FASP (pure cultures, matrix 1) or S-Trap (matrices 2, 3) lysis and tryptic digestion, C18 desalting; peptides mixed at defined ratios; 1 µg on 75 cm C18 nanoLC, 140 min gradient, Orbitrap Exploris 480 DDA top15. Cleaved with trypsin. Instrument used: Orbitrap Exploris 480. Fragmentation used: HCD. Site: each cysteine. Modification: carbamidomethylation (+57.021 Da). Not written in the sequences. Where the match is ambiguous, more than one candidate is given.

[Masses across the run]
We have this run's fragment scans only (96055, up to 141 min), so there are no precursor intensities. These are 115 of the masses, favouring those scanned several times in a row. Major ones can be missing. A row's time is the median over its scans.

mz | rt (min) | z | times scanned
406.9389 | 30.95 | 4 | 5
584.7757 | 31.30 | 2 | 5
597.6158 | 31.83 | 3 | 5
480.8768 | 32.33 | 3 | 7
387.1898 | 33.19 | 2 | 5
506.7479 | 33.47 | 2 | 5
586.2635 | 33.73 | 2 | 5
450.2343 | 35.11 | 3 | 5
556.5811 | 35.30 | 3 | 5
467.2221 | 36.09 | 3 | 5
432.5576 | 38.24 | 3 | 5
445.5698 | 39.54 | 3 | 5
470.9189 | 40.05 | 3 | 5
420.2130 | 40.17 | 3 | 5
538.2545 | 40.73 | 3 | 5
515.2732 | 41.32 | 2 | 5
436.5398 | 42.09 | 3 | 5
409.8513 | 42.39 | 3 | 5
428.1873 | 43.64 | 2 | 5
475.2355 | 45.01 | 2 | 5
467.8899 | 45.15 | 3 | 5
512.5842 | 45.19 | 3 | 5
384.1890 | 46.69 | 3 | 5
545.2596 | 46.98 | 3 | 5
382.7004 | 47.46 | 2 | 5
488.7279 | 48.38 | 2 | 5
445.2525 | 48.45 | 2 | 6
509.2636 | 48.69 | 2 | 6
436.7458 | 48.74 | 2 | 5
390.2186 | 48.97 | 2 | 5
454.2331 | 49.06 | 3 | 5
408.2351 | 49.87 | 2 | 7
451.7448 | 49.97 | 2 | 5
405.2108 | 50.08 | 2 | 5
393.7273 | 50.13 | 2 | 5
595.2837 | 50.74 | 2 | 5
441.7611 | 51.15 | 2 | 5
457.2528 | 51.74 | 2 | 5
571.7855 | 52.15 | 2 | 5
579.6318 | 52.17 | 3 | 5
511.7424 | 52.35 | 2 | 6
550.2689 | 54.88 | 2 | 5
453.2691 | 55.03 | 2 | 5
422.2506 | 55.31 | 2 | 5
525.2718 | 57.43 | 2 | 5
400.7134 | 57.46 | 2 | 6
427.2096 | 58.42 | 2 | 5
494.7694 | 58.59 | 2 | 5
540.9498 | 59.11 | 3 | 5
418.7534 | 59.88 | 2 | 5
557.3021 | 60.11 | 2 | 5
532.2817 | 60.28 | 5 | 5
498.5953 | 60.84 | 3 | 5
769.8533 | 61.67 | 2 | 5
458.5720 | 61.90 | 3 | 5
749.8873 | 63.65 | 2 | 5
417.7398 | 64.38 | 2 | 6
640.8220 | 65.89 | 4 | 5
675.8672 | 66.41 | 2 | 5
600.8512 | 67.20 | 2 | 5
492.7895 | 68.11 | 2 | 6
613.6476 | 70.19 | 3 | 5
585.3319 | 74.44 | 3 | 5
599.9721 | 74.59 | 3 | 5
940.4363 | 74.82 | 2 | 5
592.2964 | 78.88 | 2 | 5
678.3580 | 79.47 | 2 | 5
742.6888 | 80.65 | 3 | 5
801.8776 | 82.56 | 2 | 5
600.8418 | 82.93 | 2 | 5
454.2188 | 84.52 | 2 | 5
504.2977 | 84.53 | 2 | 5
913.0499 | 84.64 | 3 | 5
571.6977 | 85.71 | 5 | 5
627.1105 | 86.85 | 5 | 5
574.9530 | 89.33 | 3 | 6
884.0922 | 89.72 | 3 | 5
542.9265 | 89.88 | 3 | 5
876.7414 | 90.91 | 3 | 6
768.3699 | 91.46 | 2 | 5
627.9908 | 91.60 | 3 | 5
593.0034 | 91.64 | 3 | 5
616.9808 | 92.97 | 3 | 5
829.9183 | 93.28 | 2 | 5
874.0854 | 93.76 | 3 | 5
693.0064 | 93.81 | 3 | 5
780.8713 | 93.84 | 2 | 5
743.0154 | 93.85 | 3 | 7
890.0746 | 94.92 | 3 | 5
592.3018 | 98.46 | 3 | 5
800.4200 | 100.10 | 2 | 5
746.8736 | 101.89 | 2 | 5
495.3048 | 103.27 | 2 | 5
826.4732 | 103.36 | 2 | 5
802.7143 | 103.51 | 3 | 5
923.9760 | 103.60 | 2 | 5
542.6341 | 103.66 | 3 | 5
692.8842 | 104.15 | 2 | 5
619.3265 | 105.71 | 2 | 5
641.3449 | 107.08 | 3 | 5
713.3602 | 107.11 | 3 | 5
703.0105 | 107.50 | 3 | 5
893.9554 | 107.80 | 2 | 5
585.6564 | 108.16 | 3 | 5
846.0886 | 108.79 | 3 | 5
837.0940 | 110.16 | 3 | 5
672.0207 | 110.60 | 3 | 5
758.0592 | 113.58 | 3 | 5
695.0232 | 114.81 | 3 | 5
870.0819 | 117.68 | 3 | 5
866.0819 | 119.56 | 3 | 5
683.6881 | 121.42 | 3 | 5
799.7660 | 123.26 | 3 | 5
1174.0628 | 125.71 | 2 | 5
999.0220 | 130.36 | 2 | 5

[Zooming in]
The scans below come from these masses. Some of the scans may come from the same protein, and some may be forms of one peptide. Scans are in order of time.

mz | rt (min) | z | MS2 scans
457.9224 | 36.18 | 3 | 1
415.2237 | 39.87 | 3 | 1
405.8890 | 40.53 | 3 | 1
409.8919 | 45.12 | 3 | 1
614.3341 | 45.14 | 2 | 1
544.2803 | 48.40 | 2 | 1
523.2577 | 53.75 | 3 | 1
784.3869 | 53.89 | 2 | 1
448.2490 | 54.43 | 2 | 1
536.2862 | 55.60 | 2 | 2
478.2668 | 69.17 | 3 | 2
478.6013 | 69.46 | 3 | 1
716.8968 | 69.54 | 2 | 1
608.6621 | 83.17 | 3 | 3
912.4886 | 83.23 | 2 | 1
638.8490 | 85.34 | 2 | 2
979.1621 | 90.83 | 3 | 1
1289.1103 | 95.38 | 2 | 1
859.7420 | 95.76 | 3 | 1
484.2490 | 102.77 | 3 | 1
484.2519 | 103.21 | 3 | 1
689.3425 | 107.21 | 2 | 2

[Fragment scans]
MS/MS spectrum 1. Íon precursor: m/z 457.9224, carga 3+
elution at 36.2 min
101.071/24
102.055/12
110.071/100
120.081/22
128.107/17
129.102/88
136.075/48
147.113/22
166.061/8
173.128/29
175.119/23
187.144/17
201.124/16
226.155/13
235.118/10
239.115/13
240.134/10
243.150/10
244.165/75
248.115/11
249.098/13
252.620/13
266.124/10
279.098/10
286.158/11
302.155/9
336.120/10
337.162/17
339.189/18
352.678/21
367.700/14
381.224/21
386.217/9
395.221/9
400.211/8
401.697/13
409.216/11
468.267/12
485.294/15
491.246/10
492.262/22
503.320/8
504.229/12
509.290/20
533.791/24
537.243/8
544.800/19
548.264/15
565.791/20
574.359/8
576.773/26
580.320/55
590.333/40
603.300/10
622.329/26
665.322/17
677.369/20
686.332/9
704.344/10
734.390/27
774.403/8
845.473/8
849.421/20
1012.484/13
Peak assignments: 590.333 [y_10-CH4SO 2+]; 622.329 [y_10 2+]; 533.791 [y_9-CH4SO 2+]; 101.071 [imm(Q)]; 175.119 [y_1]; 565.791 [y_9 2+]; 485.294 [y_4]; 468.267 [y_4-NH3]; 102.055 [imm(E)]; 243.150 [y_4 2+]
Top candidate: KLM[Oxidation]EQQLPGRR
ID confidence: 80%
Other contenders: none found
Probable co-eluting peptide: VTHAGHTIYDGPAQHPK (4+, m/z 457.98): 147.113 [y_1]; 201.124 [b_2]; 244.165 [y_2]; 381.224 [y_3]; 409.216 [b_4]; 580.320 [y_5]; 603.300 [b_6]; 677.369 [y_6]; 704.344 [b_7]; 734.390 [y_7]; 849.421 [y_8]; 1012.484 [y_9]

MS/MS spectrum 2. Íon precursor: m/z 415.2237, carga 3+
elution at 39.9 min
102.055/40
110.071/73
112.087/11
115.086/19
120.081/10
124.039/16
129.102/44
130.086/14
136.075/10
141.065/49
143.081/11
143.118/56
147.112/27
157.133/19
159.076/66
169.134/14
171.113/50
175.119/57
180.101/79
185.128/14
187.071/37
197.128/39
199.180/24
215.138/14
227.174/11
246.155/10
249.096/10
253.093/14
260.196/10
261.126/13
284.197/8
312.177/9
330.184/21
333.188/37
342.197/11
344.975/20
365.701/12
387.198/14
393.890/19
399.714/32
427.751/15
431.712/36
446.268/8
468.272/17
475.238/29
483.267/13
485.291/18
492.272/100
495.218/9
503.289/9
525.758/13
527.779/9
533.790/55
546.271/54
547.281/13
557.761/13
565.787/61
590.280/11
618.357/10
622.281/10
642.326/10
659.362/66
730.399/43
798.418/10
Peak assignments: 492.272 [y_8 2+]; 565.787 [y_9 2+]; 175.119 [y_1]; 533.790 [y_9-CH4SO 2+]; 102.055 [imm(E)]; 197.128 [b_2-CH4SO]; 393.890 [p-CH4SO 3+]; 485.291 [y_4]; 427.751 [y_7 2+]; 261.126 [b_2]; 483.267 [y_8-H2O 2+]; 112.087 [imm(R-NH3)]
Top candidate: LM[Oxidation]EQQLPGRR
ID confidence: 99%
Other contenders: none found

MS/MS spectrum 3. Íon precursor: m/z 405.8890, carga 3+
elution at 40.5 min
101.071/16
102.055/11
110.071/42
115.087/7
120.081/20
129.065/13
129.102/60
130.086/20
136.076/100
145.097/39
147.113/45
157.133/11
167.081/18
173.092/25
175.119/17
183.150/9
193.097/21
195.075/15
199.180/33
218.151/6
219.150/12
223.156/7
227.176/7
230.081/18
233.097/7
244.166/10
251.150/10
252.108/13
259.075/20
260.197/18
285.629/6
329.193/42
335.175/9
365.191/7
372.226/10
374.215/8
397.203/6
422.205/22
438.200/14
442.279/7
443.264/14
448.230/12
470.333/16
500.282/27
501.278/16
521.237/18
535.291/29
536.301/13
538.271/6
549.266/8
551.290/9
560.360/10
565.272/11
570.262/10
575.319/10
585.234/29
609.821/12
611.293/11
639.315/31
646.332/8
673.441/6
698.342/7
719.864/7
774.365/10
Peak assignments: 329.193 [y_3]; 175.119 [y_1]; 101.071 [imm(Q)]; 102.055 [imm(E)]; 646.332 [b_5]; 442.279 [y_4]
Top candidate: KLM[Oxidation]EQQLPGR
ID confidence: 90%
Other contenders: none found
Probable co-eluting peptide: NHPVYYAGPAK (3+, m/z 406.21): 147.113 [y_1]; 218.151 [y_2]; 252.108 [b_2]; 372.226 [y_4]; 443.264 [y_5]; 448.230 [b_4]; 611.293 [b_5]

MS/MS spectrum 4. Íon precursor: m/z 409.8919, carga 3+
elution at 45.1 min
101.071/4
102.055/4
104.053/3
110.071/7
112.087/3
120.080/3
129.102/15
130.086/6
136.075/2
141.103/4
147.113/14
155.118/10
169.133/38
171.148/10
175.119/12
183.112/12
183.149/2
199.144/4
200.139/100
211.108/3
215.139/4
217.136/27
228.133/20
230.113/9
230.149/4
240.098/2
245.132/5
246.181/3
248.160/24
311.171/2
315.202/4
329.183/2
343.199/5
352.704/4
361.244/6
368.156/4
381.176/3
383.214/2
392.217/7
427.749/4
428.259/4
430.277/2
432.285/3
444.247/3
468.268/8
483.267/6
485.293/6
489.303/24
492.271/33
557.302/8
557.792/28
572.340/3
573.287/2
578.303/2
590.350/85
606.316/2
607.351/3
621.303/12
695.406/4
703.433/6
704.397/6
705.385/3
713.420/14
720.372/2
Compared with scan 2, this peptide measures about 16.00 Da lighter. Recurring here: that scan's y_1, y_4, y_7 2+ and y_8 2+. Moved by the same mass, divided by the ion's charge: scan 2's b_2 to 245.132, y_9 2+ to 557.792.
Peak assignments: 492.271 [y_8 2+]; 557.792 [y_9 2+]; 217.136 [a_2]; 175.119 [y_1]; 468.268 [y_4-NH3]; 483.267 [y_8-H2O 2+]; 485.293 [y_4]; 245.132 [b_2]; 101.071 [imm(Q)]; 427.749 [y_7 2+]; 102.055 [imm(E)]; 104.053 [imm(M)]; 112.087 [imm(R-NH3)]
Top candidate: LMEQQLPGRR
ID confidence: 99%
Other contenders: none found
Probable co-eluting peptide: NLTGAITK (2+, m/z 409.24): 147.113 [y_1]; 228.133 [b_2]; 248.160 [y_2]; 329.183 [b_3]; 361.244 [y_3]; 489.303 [y_5]; 590.350 [y_6]; 703.433 [y_7]

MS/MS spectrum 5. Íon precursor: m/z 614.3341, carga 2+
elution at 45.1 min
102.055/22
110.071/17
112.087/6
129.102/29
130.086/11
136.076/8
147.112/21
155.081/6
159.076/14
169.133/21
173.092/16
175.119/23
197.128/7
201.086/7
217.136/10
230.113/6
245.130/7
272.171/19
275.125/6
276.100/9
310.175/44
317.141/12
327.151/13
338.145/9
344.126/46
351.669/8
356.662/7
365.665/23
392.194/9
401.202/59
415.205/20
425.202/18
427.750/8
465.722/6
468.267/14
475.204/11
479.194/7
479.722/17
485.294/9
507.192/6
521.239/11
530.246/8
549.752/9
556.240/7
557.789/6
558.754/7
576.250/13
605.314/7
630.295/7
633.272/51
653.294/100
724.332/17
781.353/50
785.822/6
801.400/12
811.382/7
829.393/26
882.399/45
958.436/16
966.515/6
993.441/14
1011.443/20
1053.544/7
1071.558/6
The same neutral mass as scan 4, at another charge and at about the same time. Recurring here: that scan's b_2, y_1, y_4, y_7 2+ and y_9 2+.
Peak assignments: 175.119 [y_1]; 102.055 [imm(E)]; 468.267 [y_4-NH3]; 217.136 [a_2]; 485.294 [y_4]; 427.750 [y_7 2+]; 1053.544 [b_9]; 630.295 [b_5]; 245.130 [b_2]; 557.789 [y_9 2+]; 966.515 [y_8-NH3]; 112.087 [imm(R-NH3)]
Top candidate: LMEQQLPGRR
ID confidence: 90%
Other contenders: none found
Probable co-eluting peptide: AEHHTGPVETGAPMDYK (3+, m/z 613.95): 147.112 [y_1]; 201.086 [b_2]; 310.175 [y_2]; 338.145 [b_3]; 425.202 [y_3]; 475.204 [b_4]; 556.240 [y_4]; 576.250 [b_5]; 633.272 [b_6]; 653.294 [y_5]; 724.332 [y_6]; 781.353 [y_7]; 829.393 [b_8]; 882.399 [y_8]; 958.436 [b_9]; 1011.443 [y_9]

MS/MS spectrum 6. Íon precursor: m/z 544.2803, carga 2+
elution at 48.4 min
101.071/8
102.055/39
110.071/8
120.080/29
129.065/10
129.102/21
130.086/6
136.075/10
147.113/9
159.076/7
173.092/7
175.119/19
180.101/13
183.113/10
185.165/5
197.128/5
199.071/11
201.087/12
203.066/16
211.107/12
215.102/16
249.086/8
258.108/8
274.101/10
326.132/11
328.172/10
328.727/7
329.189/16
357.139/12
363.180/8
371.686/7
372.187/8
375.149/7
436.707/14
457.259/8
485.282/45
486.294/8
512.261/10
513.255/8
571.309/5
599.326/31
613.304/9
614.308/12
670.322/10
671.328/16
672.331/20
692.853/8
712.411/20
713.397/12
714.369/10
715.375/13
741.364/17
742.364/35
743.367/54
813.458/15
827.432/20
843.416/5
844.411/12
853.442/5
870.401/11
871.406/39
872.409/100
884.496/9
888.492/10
Peak assignments: 485.282 [y_5]; 599.326 [y_6]; 712.411 [y_7]; 175.119 [y_1]; 203.066 [b_2]; 813.458 [y_8]; 357.139 [b_4-H2O]; 274.101 [b_3]; 884.496 [y_9]; 375.149 [b_4]
Top candidate: SDATLNPGGVR with an M+1 precursor
ID confidence: 90%
Other contenders: none found

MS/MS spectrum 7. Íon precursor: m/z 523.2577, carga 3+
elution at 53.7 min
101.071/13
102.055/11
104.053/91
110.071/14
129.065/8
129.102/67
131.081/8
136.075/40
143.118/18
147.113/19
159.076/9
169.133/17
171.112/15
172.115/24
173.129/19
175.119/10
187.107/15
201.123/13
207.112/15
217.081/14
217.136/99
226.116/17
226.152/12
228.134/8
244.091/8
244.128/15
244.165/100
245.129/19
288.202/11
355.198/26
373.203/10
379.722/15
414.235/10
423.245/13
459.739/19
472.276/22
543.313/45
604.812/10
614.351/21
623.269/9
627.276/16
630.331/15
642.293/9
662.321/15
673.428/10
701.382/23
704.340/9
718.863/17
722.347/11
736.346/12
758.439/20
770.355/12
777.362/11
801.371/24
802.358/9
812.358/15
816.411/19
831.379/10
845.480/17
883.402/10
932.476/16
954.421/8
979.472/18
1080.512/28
Peak assignments: 244.165 [y_2]; 217.136 [a_2]; 104.053 [imm(M)]; 129.102 [y_1-H2O]; 543.313 [y_5]; 136.075 [imm(Y)]; 1080.512 [y_10]; 355.198 [y_3-H2O]; 701.382 [y_7]; 472.276 [y_4]; 614.351 [y_6]; 147.113 [y_1]; 816.411 [y_8]; 245.129 [b_2]; 979.472 [y_9]; 143.118 [int AV-CO]; 718.863 [y_13 2+]; 244.128 [int DK]; 171.112 [int AV]; 662.321 [y_12 2+]; 187.107 [y_3 2+]; 226.152 [y_2-H2O]; 102.055 [imm(E)]; 373.203 [y_3]; 604.812 [y_11 2+]; 159.076 [int SA]; 131.081 [int SA-CO]; 954.421 [b_8]
Top candidate: MLDKTYDSAAVEPK
ID confidence: 99%
Other contenders: none found

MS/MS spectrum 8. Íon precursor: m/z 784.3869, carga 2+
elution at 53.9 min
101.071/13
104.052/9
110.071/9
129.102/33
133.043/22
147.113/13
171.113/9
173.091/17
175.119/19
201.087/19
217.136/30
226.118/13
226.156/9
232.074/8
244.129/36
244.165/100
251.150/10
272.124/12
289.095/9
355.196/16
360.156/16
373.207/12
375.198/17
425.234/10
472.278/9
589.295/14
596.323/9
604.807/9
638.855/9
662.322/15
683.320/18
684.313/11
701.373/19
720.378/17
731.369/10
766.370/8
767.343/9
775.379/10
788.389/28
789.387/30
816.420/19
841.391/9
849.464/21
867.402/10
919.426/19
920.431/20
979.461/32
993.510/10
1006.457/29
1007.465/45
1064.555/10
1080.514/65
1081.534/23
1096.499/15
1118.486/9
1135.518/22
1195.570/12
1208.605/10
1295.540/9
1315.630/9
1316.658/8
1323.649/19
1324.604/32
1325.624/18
Same neutral mass as scan 7, at another charge and at about the same time. Shared peaks include scan 7's y_3, y_4, y_7, y_8, y_9, y_10, y_11 2+ and y_12 2+.
Peak assignments: 244.165 [y_2]; 1080.514 [y_10]; 1007.465 [b_9-H2O]; 244.129 [int DK]; 129.102 [y_1-H2O]; 1324.604 [b_12]; 979.461 [y_9]; 217.136 [a_2]; 701.373 [y_7]; 1323.649 [y_12]; 816.420 [y_8]; 355.196 [y_3-H2O]; 360.156 [b_3]; 1096.499 [b_10]; 662.322 [y_12 2+]; 589.295 [b_5]; 147.113 [y_1]; 373.207 [y_3]; 1195.570 [b_11]; 867.402 [b_7]; 775.379 [p-H2O 2+]; 1208.605 [y_11]; 604.807 [y_11 2+]; 171.113 [int AV]; 472.278 [y_4]; 104.052 [imm(M)]; 226.156 [y_2-H2O]
Top candidate: MLDKTYDSAAVEPK
ID confidence: 99%
Other contenders: none found
Probable co-eluting peptide: AEACQSMGGDALAER (2+, m/z 783.34): 175.119 [y_1]; 201.087 [b_2]; 272.124 [b_3]; 375.198 [y_3]; 731.369 [y_7]; 788.389 [y_8]; 919.426 [y_9]; 1006.457 [y_10]

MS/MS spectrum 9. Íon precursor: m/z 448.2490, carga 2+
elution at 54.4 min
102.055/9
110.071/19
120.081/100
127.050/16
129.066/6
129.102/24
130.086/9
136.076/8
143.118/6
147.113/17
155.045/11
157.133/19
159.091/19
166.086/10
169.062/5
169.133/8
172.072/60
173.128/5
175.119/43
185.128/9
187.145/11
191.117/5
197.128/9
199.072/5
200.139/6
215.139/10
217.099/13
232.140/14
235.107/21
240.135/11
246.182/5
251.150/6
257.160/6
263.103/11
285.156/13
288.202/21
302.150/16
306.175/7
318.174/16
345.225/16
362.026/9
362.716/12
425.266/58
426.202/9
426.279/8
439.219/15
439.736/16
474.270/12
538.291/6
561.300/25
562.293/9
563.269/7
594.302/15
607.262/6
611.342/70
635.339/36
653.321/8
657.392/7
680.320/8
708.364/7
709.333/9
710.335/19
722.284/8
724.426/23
Peak assignments: 611.342 [y_4]; 172.072 [b_2]; 425.266 [y_3]; 175.119 [y_1]; 724.426 [y_5]; 288.202 [y_2]; 159.091 [imm(W)]; 110.071 [imm(H)]; 439.736 [p-NH3 2+]; 285.156 [b_3]; 362.716 [y_5 2+]; 155.045 [b_2-NH3]; 306.175 [y_4 2+]; 257.160 [a_3]
Top candidate: GNLWHLR
ID confidence: 99%
Other contenders: none found

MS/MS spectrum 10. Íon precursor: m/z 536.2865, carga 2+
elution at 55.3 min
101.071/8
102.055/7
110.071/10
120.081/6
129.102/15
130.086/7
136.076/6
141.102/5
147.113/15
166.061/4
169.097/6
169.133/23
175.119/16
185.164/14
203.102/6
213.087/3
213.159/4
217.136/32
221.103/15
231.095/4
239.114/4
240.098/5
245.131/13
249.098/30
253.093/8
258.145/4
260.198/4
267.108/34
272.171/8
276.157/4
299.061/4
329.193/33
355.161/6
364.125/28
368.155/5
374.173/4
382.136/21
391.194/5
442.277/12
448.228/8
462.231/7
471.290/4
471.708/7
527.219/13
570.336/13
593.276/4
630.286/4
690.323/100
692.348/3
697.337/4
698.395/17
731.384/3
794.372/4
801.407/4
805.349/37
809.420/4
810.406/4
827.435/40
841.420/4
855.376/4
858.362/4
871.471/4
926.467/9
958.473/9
Compared with scan 5, the neutral mass is about 156.10 Da lighter. The peaks in common include scan 5's b_2, b_5 and y_1. Shifted by that mass: scan 5's y_4 to 329.193 (y_3 here).
Peak assignments: 827.435 [y_7]; 329.193 [y_3]; 217.136 [a_2]; 698.395 [y_6]; 175.119 [y_1]; 570.336 [y_5]; 245.131 [b_2]; 442.277 [y_4]; 958.473 [y_8]; 101.071 [imm(Q)]; 102.055 [imm(E)]; 810.406 [y_7-NH3]; 809.420 [y_7-H2O]; 630.286 [b_5]; 374.173 [b_3]
Top candidate: LMEQQLPGR
ID confidence: 99%
Other contenders: none found

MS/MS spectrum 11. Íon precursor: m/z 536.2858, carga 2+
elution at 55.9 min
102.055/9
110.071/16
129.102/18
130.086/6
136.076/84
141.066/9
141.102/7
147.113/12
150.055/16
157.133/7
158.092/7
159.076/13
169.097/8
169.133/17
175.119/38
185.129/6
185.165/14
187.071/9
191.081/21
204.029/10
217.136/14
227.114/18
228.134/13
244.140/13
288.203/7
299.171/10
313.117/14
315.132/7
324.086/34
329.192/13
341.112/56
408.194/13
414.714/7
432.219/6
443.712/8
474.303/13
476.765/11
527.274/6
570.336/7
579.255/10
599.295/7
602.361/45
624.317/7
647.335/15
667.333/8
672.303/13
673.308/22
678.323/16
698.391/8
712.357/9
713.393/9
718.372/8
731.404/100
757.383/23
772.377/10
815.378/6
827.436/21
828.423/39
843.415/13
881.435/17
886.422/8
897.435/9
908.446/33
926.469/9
The same precursor as scan 10. Shared peaks include scan 10's y_1, y_3, y_5, y_6 and y_7.
Peak assignments: 175.119 [y_1]; 827.436 [y_7]; 217.136 [a_2]; 329.192 [y_3]; 102.055 [imm(E)]; 698.391 [y_6]; 158.092 [y_1-NH3]; 570.336 [y_5]; 527.274 [p-H2O 2+]
Top candidate: LMEQQLPGR
ID confidence: 90%
Other contenders: none found

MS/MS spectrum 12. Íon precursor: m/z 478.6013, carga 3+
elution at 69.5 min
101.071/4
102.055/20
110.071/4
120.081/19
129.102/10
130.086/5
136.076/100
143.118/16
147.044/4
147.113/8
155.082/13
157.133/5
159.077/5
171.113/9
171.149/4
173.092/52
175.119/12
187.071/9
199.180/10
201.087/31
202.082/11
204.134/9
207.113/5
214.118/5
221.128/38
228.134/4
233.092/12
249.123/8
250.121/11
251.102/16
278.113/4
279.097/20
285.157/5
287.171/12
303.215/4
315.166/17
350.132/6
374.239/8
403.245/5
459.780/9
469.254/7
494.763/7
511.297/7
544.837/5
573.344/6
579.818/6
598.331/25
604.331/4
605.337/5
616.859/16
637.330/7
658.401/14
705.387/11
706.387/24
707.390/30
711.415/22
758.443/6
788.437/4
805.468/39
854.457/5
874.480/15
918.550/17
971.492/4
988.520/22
Peak assignments: 173.092 [a_2]; 805.468 [y_6]; 201.087 [b_2]; 102.055 [imm(E)]; 120.081 [imm(F)]; 315.166 [int SGGL]; 918.550 [y_7]; 616.859 [y_11 2+]; 658.401 [y_5]; 175.119 [y_1]; 202.082 [int SGG]; 459.780 [y_7 2+]; 573.344 [y_10 2+]; 544.837 [y_9 2+]; 788.437 [y_6-NH3]; 101.071 [imm(Q)]; 303.215 [y_2]; 228.134 [int GGL]
Top candidate: AESGGLIFNQLKR with an M+1 precursor
ID confidence: 99%
Other contenders: none found

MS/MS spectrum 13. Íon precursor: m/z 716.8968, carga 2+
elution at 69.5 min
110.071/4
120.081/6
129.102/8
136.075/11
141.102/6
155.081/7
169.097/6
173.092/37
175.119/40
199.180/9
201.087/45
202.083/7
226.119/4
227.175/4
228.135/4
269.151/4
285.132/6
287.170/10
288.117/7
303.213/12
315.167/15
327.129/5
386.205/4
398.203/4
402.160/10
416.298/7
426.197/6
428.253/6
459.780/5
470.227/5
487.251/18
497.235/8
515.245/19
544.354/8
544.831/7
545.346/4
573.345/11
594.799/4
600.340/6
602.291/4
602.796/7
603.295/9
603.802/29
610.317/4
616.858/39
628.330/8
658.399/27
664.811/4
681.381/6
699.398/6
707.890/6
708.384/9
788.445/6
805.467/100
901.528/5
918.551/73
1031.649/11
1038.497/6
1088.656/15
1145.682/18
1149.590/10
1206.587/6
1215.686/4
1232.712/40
Peak assignments: 805.467 [y_6]; 918.551 [y_7]; 201.087 [b_2]; 175.119 [y_1]; 1232.712 [y_11]; 616.858 [y_11 2+]; 173.092 [a_2]; 658.399 [y_5]; 515.245 [b_6]; 487.251 [a_6]; 1145.682 [y_10]; 1088.656 [y_9]; 315.167 [int SGGL]; 303.213 [y_2]; 573.345 [y_10 2+]; 402.160 [b_5]; 708.384 [p-NH3 2+]; 199.180 [int LI-CO]; 628.330 [b_7]; 544.354 [y_4]; 497.235 [b_6-H2O]; 288.117 [b_3]; 544.831 [y_9 2+]; 416.298 [y_3]; 202.083 [int SGG]; 788.445 [y_6-NH3]; 707.890 [p-H2O 2+]; 120.081 [imm(F)]; 681.381 [y_12 2+]; 459.780 [y_7 2+]; 901.528 [y_7-NH3]; 327.129 [b_4-H2O]; 227.175 [int LI]; 1215.686 [y_11-NH3]; 610.317 [b_7-H2O]; 228.135 [int GGL]
Top candidate: AESGGLIFNQLKR
ID confidence: 99%
Other contenders: none found

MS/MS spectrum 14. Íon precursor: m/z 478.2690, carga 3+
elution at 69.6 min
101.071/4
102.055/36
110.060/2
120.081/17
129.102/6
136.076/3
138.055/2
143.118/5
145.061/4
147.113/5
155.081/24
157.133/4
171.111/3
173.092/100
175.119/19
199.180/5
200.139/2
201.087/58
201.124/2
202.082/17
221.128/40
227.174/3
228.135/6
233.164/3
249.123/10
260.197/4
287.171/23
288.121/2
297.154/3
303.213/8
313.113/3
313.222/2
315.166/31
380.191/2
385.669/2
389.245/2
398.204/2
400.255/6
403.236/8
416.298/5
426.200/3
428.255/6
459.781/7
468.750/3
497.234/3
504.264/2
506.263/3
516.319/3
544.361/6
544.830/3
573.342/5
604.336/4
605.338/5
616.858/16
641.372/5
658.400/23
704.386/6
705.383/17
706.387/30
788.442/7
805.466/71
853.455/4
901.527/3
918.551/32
Same neutral mass as scan 13, at another charge and at about the same time. Shared peaks include that scan's y_4, y_5, y_6, y_7, y_7 2+, y_9 2+, y_10 2+ and y_11 2+.
Peak assignments: 173.092 [a_2]; 805.466 [y_6]; 201.087 [b_2]; 102.055 [imm(E)]; 918.551 [y_7]; 315.166 [int SGGL]; 658.400 [y_5]; 175.119 [y_1]; 120.081 [imm(F)]; 202.082 [int SGG]; 616.858 [y_11 2+]; 403.236 [y_6 2+]; 303.213 [y_2]; 788.442 [y_6-NH3]; 459.781 [y_7 2+]; 544.361 [y_4]; 228.135 [int GGL]; 143.118 [int GL-CO]; 199.180 [int LI-CO]; 641.372 [y_5-NH3]; 416.298 [y_3]; 573.342 [y_10 2+]; 101.071 [imm(Q)]; 145.061 [int SG]; 901.527 [y_7-NH3]; 516.319 [y_8 2+]; 227.174 [int LI]; 171.111 [int GL]; 544.830 [y_9 2+]; 497.234 [b_6-H2O]; 200.139 [y_3-NH3 2+]; 288.121 [b_3]
Top candidate: AESGGLIFNQLKR
ID confidence: 99%
Other contenders: none found

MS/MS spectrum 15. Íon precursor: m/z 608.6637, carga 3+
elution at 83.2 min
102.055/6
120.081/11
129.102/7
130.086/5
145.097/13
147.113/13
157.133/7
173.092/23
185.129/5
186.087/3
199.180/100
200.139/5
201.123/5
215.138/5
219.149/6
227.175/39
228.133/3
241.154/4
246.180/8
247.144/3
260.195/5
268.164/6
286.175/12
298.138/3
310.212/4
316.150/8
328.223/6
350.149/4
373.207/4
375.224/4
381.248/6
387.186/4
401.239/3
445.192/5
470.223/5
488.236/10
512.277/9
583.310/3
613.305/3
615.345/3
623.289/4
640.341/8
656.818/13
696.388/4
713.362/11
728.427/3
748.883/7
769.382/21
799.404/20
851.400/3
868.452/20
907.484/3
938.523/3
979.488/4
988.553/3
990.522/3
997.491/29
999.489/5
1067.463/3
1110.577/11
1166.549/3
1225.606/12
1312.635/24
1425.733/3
Peak assignments: 199.180 [a_2]; 227.175 [b_2]; 997.491 [y_8]; 1312.635 [y_11]; 173.092 [int TA]; 769.382 [y_6]; 868.452 [y_7]; 799.404 [y_14 2+]; 147.113 [y_1]; 656.818 [y_11 2+]; 145.097 [int TA-CO]; 1225.606 [y_10]; 286.175 [int LTA]; 1110.577 [y_9]; 713.362 [y_12 2+]; 512.277 [y_4]; 316.150 [int ISD]; 246.180 [y_2]; 640.341 [y_5]; 748.883 [y_13 2+]; 157.133 [int AI-CO]; 129.102 [y_1-H2O]; 102.055 [imm(E)]; 381.248 [b_4-H2O]; 328.223 [b_3]; 268.164 [int LTA-H2O]; 130.086 [y_1-NH3]; 201.123 [int IS]; 445.192 [int SDIE]; 185.129 [int AI]; 215.138 [int LT]; 696.388 [b_7-H2O]; 375.224 [y_3]; 979.488 [y_8-H2O]; 373.207 [int TAIS]; 310.212 [b_3-H2O]; 387.186 [int AISD]; 1425.733 [y_12]; 613.305 [y_10 2+]; 298.138 [int ISD-H2O]; 938.523 [b_9-H2O]
Top candidate: LLTAISDIEVEQHEVK
ID confidence: 50%
Other contenders: LLTAISDLEVEQHEVK - 50%

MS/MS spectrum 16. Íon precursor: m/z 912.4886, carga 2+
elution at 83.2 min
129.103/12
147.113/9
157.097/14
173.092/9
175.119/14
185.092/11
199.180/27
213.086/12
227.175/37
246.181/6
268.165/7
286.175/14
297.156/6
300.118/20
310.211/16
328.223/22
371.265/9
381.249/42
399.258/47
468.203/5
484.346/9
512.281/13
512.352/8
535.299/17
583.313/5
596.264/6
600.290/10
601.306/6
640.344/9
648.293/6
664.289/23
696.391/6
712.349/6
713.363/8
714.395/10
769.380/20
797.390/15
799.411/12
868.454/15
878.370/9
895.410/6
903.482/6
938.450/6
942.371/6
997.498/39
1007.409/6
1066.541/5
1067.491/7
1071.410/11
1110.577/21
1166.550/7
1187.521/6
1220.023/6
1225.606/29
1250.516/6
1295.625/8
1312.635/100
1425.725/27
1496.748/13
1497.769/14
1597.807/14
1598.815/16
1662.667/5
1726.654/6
Peak assignments: 1312.635 [y_11]; 399.258 [b_4]; 381.249 [b_4-H2O]; 997.498 [y_8]; 227.175 [b_2]; 1225.606 [y_10]; 1425.725 [y_12]; 199.180 [a_2]; 328.223 [b_3]; 1110.577 [y_9]; 769.380 [y_6]; 1598.815 [y_14 M+1]; 310.211 [b_3-H2O]; 868.454 [y_7]; 1597.807 [y_14]; 286.175 [int LTA]; 1496.748 [y_13]; 512.281 [y_4]; 799.411 [y_14 2+]; 129.103 [y_1-H2O]; 714.395 [b_7]; 640.344 [y_5]; 147.113 [y_1]; 173.092 [int TA]; 484.346 [a_5]; 371.265 [a_4]; 713.363 [y_12 2+]; 512.352 [b_5]; 1295.625 [y_11-NH3]; 268.165 [int LTA-H2O]; 696.391 [b_7-H2O]; 903.482 [p-H2O 2+]; 246.181 [y_2]
Top candidate: LLTAISDIEVEQHEVK
ID confidence: 50%
Other contenders: LLTAISDLEVEQHEVK - 50%
Probable co-eluting peptide: SPDPAQSEAKPEADGWEM[Oxidation]MPGM[Oxidation]MGR (3+, m/z 913.05): 175.119 [y_1]; 185.092 [b_2]; 300.118 [b_3]; 596.264 [b_6]; 664.289 [y_6]; 942.371 [y_8]; 1071.410 [y_9]

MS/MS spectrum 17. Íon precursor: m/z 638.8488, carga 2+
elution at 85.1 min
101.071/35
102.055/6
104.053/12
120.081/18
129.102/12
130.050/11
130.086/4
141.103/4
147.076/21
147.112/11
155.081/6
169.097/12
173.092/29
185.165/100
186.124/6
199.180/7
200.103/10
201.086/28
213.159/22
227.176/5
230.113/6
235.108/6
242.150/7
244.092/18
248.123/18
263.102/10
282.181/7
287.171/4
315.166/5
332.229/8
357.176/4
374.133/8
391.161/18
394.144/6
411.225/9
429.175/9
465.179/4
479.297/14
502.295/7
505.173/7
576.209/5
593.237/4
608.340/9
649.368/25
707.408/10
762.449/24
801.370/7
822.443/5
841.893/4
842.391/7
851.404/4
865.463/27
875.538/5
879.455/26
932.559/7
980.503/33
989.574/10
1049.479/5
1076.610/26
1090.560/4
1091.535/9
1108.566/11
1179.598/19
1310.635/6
Compared with scan 13, the neutral mass is about 156.10 Da lighter. Shared peaks include scan 13's b_2. Moved by the same mass: that scan's y_2 to 147.112 (y_1 here), y_5 to 502.295 (y_4 here), y_6 to 649.368 (y_5 here), y_7 to 762.449 (y_6 here), y_9 to 932.559 (y_8 here).
Peak assignments: 101.071 [imm(Q)]; 173.092 [a_2]; 201.086 [b_2]; 1076.610 [y_10]; 649.368 [y_5]; 762.449 [y_6]; 120.081 [imm(F)]; 129.102 [y_1-H2O]; 147.112 [y_1]; 989.574 [y_9]; 502.295 [y_4]; 932.559 [y_8]; 102.055 [imm(E)]; 315.166 [int SGGL]; 875.538 [y_7]; 130.086 [y_1-NH3]
Top candidate: AESGGLIFNQLK
ID confidence: 99%
Other contenders: none found
Probable co-eluting peptide: VIQDFMAQTGDVEFGKK (3+, m/z 638.32): 213.159 [b_2]; 332.229 [y_3]; 479.297 [y_4]; 608.340 [y_5]; 707.408 [y_6]; 879.455 [y_8]; 980.503 [y_9]; 1108.566 [y_10]; 1179.598 [y_11]; 1310.635 [y_12]

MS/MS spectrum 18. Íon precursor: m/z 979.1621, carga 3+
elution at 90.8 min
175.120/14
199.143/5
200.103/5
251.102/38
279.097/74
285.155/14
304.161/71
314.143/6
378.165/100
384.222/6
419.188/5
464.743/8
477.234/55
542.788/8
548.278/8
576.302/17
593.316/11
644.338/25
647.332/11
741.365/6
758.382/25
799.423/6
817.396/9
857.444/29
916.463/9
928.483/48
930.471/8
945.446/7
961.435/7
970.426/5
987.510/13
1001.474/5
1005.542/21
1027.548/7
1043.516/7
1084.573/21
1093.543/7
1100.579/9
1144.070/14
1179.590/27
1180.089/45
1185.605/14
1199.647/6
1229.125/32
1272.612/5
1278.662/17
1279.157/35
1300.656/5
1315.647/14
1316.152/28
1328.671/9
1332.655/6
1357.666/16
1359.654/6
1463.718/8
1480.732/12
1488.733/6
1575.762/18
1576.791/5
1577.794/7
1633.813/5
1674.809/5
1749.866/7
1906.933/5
Peak assignments: 378.165 [b_3]; 279.097 [b_2]; 304.161 [y_2]; 477.234 [b_4]; 928.483 [y_8]; 1180.089 [y_22 2+ M+1]; 251.102 [a_2]; 1279.157 [y_24 2+ M+1]; 1229.125 [y_23 2+]; 857.444 [y_7]; 1316.152 [b_25 2+ M+1]; 1179.590 [y_22 2+]; 644.338 [y_5]; 758.382 [y_6]; 1084.573 [y_10]; 1005.542 [b_9]; 576.302 [b_5]; 1278.662 [y_24 2+]; 1357.666 [y_13]; 1144.070 [y_21 2+]; 175.120 [y_1]; 285.155 [int AVN]; 1185.605 [y_11]; 1315.647 [b_25 2+]; 987.510 [b_9-H2O]; 593.316 [y_11 2+]; 647.332 [b_6]; 916.463 [y_17 2+]; 464.743 [y_8 2+]; 542.788 [y_10 2+]; 1463.718 [b_13]; 1027.548 [y_9]; 945.446 [b_18-NH3 2+]; 1577.794 [b_14 M+1]; 1093.543 [y_20 2+]; 384.222 [int VAVN]; 1332.655 [b_12]; 741.365 [y_6-NH3]; 1576.791 [b_14]; 1633.813 [b_15]; 1300.656 [y_12]; 199.143 [int VV]; 1906.933 [b_18]; 419.188 [y_3]
Top candidate: DYVVVATTRPETMLGDTGVAVNPKDER with an M+2 precursor
ID confidence: 99%
Other contenders: none found

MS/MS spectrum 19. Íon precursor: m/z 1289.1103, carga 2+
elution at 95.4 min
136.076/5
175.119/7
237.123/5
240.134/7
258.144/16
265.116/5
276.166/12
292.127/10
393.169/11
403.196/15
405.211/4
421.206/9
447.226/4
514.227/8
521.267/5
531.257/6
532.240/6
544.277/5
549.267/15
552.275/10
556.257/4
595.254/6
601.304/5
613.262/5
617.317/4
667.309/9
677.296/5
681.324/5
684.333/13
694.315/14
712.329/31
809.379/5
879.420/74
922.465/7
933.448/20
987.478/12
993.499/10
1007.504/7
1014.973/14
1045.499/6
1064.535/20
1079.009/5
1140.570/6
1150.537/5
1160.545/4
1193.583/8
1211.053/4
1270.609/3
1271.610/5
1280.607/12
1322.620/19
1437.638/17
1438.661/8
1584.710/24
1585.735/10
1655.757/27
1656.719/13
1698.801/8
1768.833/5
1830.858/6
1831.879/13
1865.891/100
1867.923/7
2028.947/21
Peak assignments: 1865.891 [y_16]; 879.420 [y_7]; 712.329 [b_6]; 1655.757 [y_14]; 1584.710 [y_13]; 2028.947 [y_17]; 1064.535 [y_9]; 933.448 [y_16 2+]; 1322.620 [y_11]; 1437.638 [y_12]; 258.144 [b_3]; 549.267 [b_5]; 403.196 [b_4-H2O]; 694.315 [b_6-H2O]; 1014.973 [y_17 2+]; 684.333 [a_6]; 1280.607 [p-NH3 2+]; 276.166 [y_2]; 993.499 [b_9]; 292.127 [int YQ]; 552.275 [y_4]; 421.206 [b_4]; 1193.583 [y_10]; 1698.801 [b_15]; 175.119 [y_1]; 922.465 [b_8]; 240.134 [b_3-H2O]; 1007.504 [y_8]; 532.240 [b_5-NH3]; 531.257 [b_5-H2O]; 1140.570 [b_10]; 136.076 [imm(Y)]; 809.379 [b_7]; 681.324 [y_5]; 237.123 [int TY-CO]; 521.267 [a_5]; 544.277 [int PIAFD]; 1768.833 [y_15]; 265.116 [int TY]; 1079.009 [y_18 2+]; 405.211 [y_3]; 1211.053 [y_20 2+]; 1160.545 [y_19 2+]; 447.226 [int IAFD]
Top candidate: GVTYQYPIAFDEEGKPTEFETR
ID confidence: 99%
Other contenders: none found

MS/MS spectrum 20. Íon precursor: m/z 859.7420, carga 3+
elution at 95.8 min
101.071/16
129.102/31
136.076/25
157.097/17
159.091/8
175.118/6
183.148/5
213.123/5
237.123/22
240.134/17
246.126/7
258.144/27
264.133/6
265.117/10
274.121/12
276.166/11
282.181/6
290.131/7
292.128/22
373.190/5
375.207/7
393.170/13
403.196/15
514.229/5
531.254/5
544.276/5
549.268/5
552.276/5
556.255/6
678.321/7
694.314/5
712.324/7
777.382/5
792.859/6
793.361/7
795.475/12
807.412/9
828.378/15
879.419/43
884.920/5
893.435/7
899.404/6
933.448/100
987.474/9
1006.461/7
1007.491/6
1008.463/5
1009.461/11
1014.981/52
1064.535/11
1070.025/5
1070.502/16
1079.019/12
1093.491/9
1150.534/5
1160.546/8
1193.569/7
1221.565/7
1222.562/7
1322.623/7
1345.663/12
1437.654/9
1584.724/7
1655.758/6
Same neutral mass as scan 19, at another charge and at about the same time. The peaks in common include that scan's y_11, y_12, y_13, y_14, y_16 2+, y_17 2+, y_18 2+ and y_19 2+.
Peak assignments: 933.448 [y_16 2+]; 1014.981 [y_17 2+]; 879.419 [y_7]; 129.102 [a_2]; 258.144 [b_3]; 136.076 [imm(Y)]; 237.123 [int TY-CO]; 292.128 [int YQ]; 240.134 [b_3-H2O]; 157.097 [b_2]; 1070.502 [y_18-NH3 2+]; 101.071 [imm(Q)]; 828.378 [y_14 2+]; 403.196 [b_4-H2O]; 1079.019 [y_18 2+]; 1064.535 [y_9]; 276.166 [y_2]; 265.117 [int TY]; 1437.654 [y_12]; 1160.546 [y_19 2+]; 1322.623 [y_11]; 1584.724 [y_13]; 1006.461 [y_17-NH3 2+]; 712.324 [b_6]; 793.361 [y_13 2+ M+1]; 1193.569 [y_10]; 175.118 [y_1]; 792.859 [y_13 2+]; 264.133 [int YQ-CO]; 282.181 [int PIA]; 1655.758 [y_14]; 552.276 [y_4]; 544.276 [int PIAFD]; 884.920 [y_15 2+]; 531.254 [b_5-H2O]; 549.268 [b_5]; 694.314 [b_6-H2O]
Top candidate: GVTYQYPIAFDEEGKPTEFETR
ID confidence: 99%
Other contenders: none found

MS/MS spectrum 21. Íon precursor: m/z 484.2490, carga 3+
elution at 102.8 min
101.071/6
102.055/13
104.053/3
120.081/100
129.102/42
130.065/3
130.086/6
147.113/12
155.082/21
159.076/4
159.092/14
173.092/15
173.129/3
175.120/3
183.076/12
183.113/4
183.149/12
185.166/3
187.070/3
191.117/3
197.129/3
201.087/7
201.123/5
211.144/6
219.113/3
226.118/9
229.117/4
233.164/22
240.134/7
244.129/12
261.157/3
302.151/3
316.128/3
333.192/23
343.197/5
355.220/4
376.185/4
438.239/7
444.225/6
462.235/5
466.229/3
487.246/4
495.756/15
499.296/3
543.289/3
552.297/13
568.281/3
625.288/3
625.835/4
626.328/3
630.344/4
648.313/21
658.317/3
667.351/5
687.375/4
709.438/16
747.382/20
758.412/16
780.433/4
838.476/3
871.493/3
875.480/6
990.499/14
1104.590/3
Peak assignments: 120.081 [imm(F)]; 129.102 [y_1-H2O]; 333.192 [y_2]; 648.313 [y_4]; 747.382 [y_5]; 173.092 [a_2]; 495.756 [y_7 2+]; 159.092 [imm(W)]; 990.499 [y_7]; 102.055 [a_1]; 552.297 [y_8 2+]; 147.113 [y_1]; 183.076 [b_2-H2O]; 244.129 [int DK]; 201.087 [b_2]; 438.239 [y_6 2+]; 130.086 [y_1-NH3]; 444.225 [y_3-H2O]; 875.480 [y_6]; 201.123 [int ID-CO]; 462.235 [y_3]; 343.197 [int DKV]; 376.185 [int FID]; 625.835 [y_9 2+]; 229.117 [int ID]; 487.246 [y_7-NH3 2+]; 191.117 [int AF-CO]; 219.113 [int AF]; 543.289 [y_8-H2O 2+]; 316.128 [int WE]
Top candidate: EAFIDKVWEWK
ID confidence: 99%
Other contenders: none found

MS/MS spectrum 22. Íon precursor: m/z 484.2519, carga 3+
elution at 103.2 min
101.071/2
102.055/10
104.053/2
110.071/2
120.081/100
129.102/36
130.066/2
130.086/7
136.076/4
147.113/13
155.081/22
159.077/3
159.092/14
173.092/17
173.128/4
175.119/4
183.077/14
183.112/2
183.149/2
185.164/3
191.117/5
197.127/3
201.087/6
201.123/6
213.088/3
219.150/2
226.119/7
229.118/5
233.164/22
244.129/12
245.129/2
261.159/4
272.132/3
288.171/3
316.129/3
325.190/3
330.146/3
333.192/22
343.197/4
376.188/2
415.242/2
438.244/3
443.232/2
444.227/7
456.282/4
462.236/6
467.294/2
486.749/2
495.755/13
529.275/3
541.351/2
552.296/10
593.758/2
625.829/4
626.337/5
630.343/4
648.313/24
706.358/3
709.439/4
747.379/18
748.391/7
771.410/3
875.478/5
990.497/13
Same precursor as scan 21 and at about the same time. Recurring here: scan 21's y_4, y_5, y_6, y_6 2+, y_7, y_7 2+, y_8 2+ and y_9 2+.
Peak assignments: 120.081 [imm(F)]; 129.102 [y_1-H2O]; 648.313 [y_4]; 333.192 [y_2]; 233.164 [int FI-CO]; 747.379 [y_5]; 173.092 [a_2]; 159.092 [imm(W)]; 183.077 [b_2-H2O]; 495.755 [y_7 2+]; 990.497 [y_7]; 147.113 [y_1]; 244.129 [int DK]; 552.296 [y_8 2+]; 102.055 [a_1]; 130.086 [y_1-NH3]; 444.227 [y_3-H2O]; 201.123 [int ID-CO]; 201.087 [b_2]; 462.236 [y_3]; 229.118 [int ID]; 875.478 [y_6]; 343.197 [int DKV]; 456.282 [int IDKV]; 261.159 [int FI]; 625.829 [y_9 2+]; 529.275 [int DKVW]; 438.244 [y_6 2+]; 330.146 [b_3-H2O]; 316.129 [int WE]; 376.188 [int FID]; 443.232 [b_4-H2O]; 486.749 [b_8-NH3 2+]
Top candidate: EAFIDKVWEWK
ID confidence: 99%
Other contenders: none found

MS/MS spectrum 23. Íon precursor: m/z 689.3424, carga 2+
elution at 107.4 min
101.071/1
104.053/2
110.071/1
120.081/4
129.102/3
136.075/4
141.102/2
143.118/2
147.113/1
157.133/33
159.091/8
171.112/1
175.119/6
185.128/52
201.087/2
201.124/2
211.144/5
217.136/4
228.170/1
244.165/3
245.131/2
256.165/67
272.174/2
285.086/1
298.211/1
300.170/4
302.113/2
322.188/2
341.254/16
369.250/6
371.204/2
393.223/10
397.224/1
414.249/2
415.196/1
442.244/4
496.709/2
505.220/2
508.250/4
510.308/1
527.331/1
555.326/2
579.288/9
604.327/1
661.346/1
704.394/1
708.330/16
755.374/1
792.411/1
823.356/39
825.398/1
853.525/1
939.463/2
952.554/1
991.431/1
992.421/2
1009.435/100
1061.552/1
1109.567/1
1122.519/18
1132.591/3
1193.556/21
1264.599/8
Peak assignments: 1009.435 [y_8]; 256.165 [b_3]; 185.128 [b_2]; 823.356 [y_7]; 157.133 [a_2]; 1193.556 [y_10]; 1122.519 [y_9]; 708.330 [y_6]; 341.254 [a_4]; 393.223 [y_3]; 579.288 [y_5]; 1264.599 [y_11]; 159.091 [imm(W)]; 369.250 [b_4]; 175.119 [y_1]; 120.081 [imm(F)]; 442.244 [int AAIW]; 508.250 [y_4]; 300.170 [int IW]; 272.174 [int IW-CO]; 555.326 [b_5]; 322.188 [y_2]; 496.709 [y_8-NH3 2+]; 505.220 [y_8 2+]; 302.113 [int WD]; 201.087 [int EA]; 371.204 [int AIW]; 228.170 [a_3]; 415.196 [int IWD]; 527.331 [a_5]; 991.431 [y_8-H2O]
Top candidate: IAAIWDEADAFR
ID confidence: 99%
Other contenders: none found

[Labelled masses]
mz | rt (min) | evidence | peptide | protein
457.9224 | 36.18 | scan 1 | KLM[Oxidation]EQQLPGRR (uncertain) | valS, if the peptide is right
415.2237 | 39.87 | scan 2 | LM[Oxidation]EQQLPGRR | valS
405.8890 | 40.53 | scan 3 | KLM[Oxidation]EQQLPGR | valS
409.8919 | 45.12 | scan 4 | LMEQQLPGRR | valS
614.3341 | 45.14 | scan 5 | LMEQQLPGRR | valS
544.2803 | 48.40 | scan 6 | SDATLNPGGVR with an M+1 precursor | acsA1
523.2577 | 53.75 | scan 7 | MLDKTYDSAAVEPK | valS
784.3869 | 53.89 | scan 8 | MLDKTYDSAAVEPK | valS
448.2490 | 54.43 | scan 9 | GNLWHLR | valS
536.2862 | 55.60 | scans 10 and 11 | LMEQQLPGR | valS
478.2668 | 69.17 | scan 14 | AESGGLIFNQLKR | valS
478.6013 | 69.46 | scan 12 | AESGGLIFNQLKR with an M+1 precursor | valS
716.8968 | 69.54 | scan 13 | AESGGLIFNQLKR | valS
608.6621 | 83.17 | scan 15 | LLTAISDIEVEQHEVK (I or L uncertain) | valS
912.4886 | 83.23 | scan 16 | LLTAISDIEVEQHEVK (I or L uncertain) | valS
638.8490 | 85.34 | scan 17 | AESGGLIFNQLK | valS
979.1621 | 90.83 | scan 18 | DYVVVATTRPETMLGDTGVAVNPKDER with an M+2 precursor | valS
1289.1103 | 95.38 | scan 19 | GVTYQYPIAFDEEGKPTEFETR | valS
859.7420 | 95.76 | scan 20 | GVTYQYPIAFDEEGKPTEFETR | valS
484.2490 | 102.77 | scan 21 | EAFIDKVWEWK | valS
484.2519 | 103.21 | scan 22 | EAFIDKVWEWK | valS
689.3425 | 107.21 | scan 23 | IAAIWDEADAFR | valS

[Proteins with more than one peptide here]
- Scans 2, 3, 4, 5, 7, 8, 9, 10, 11, 12, 13, 14, 15, 16, 17, 18, 19, 20, 21, 22 and 23: 12 peptides of Valine--tRNA ligase (valS, Q1MHN6, Rhizobium johnstonii). These scans cover residues 1-26, 96-106, 111-134, 182-204 and 210-258 of its 947 residues. Scan 1 may belong here too.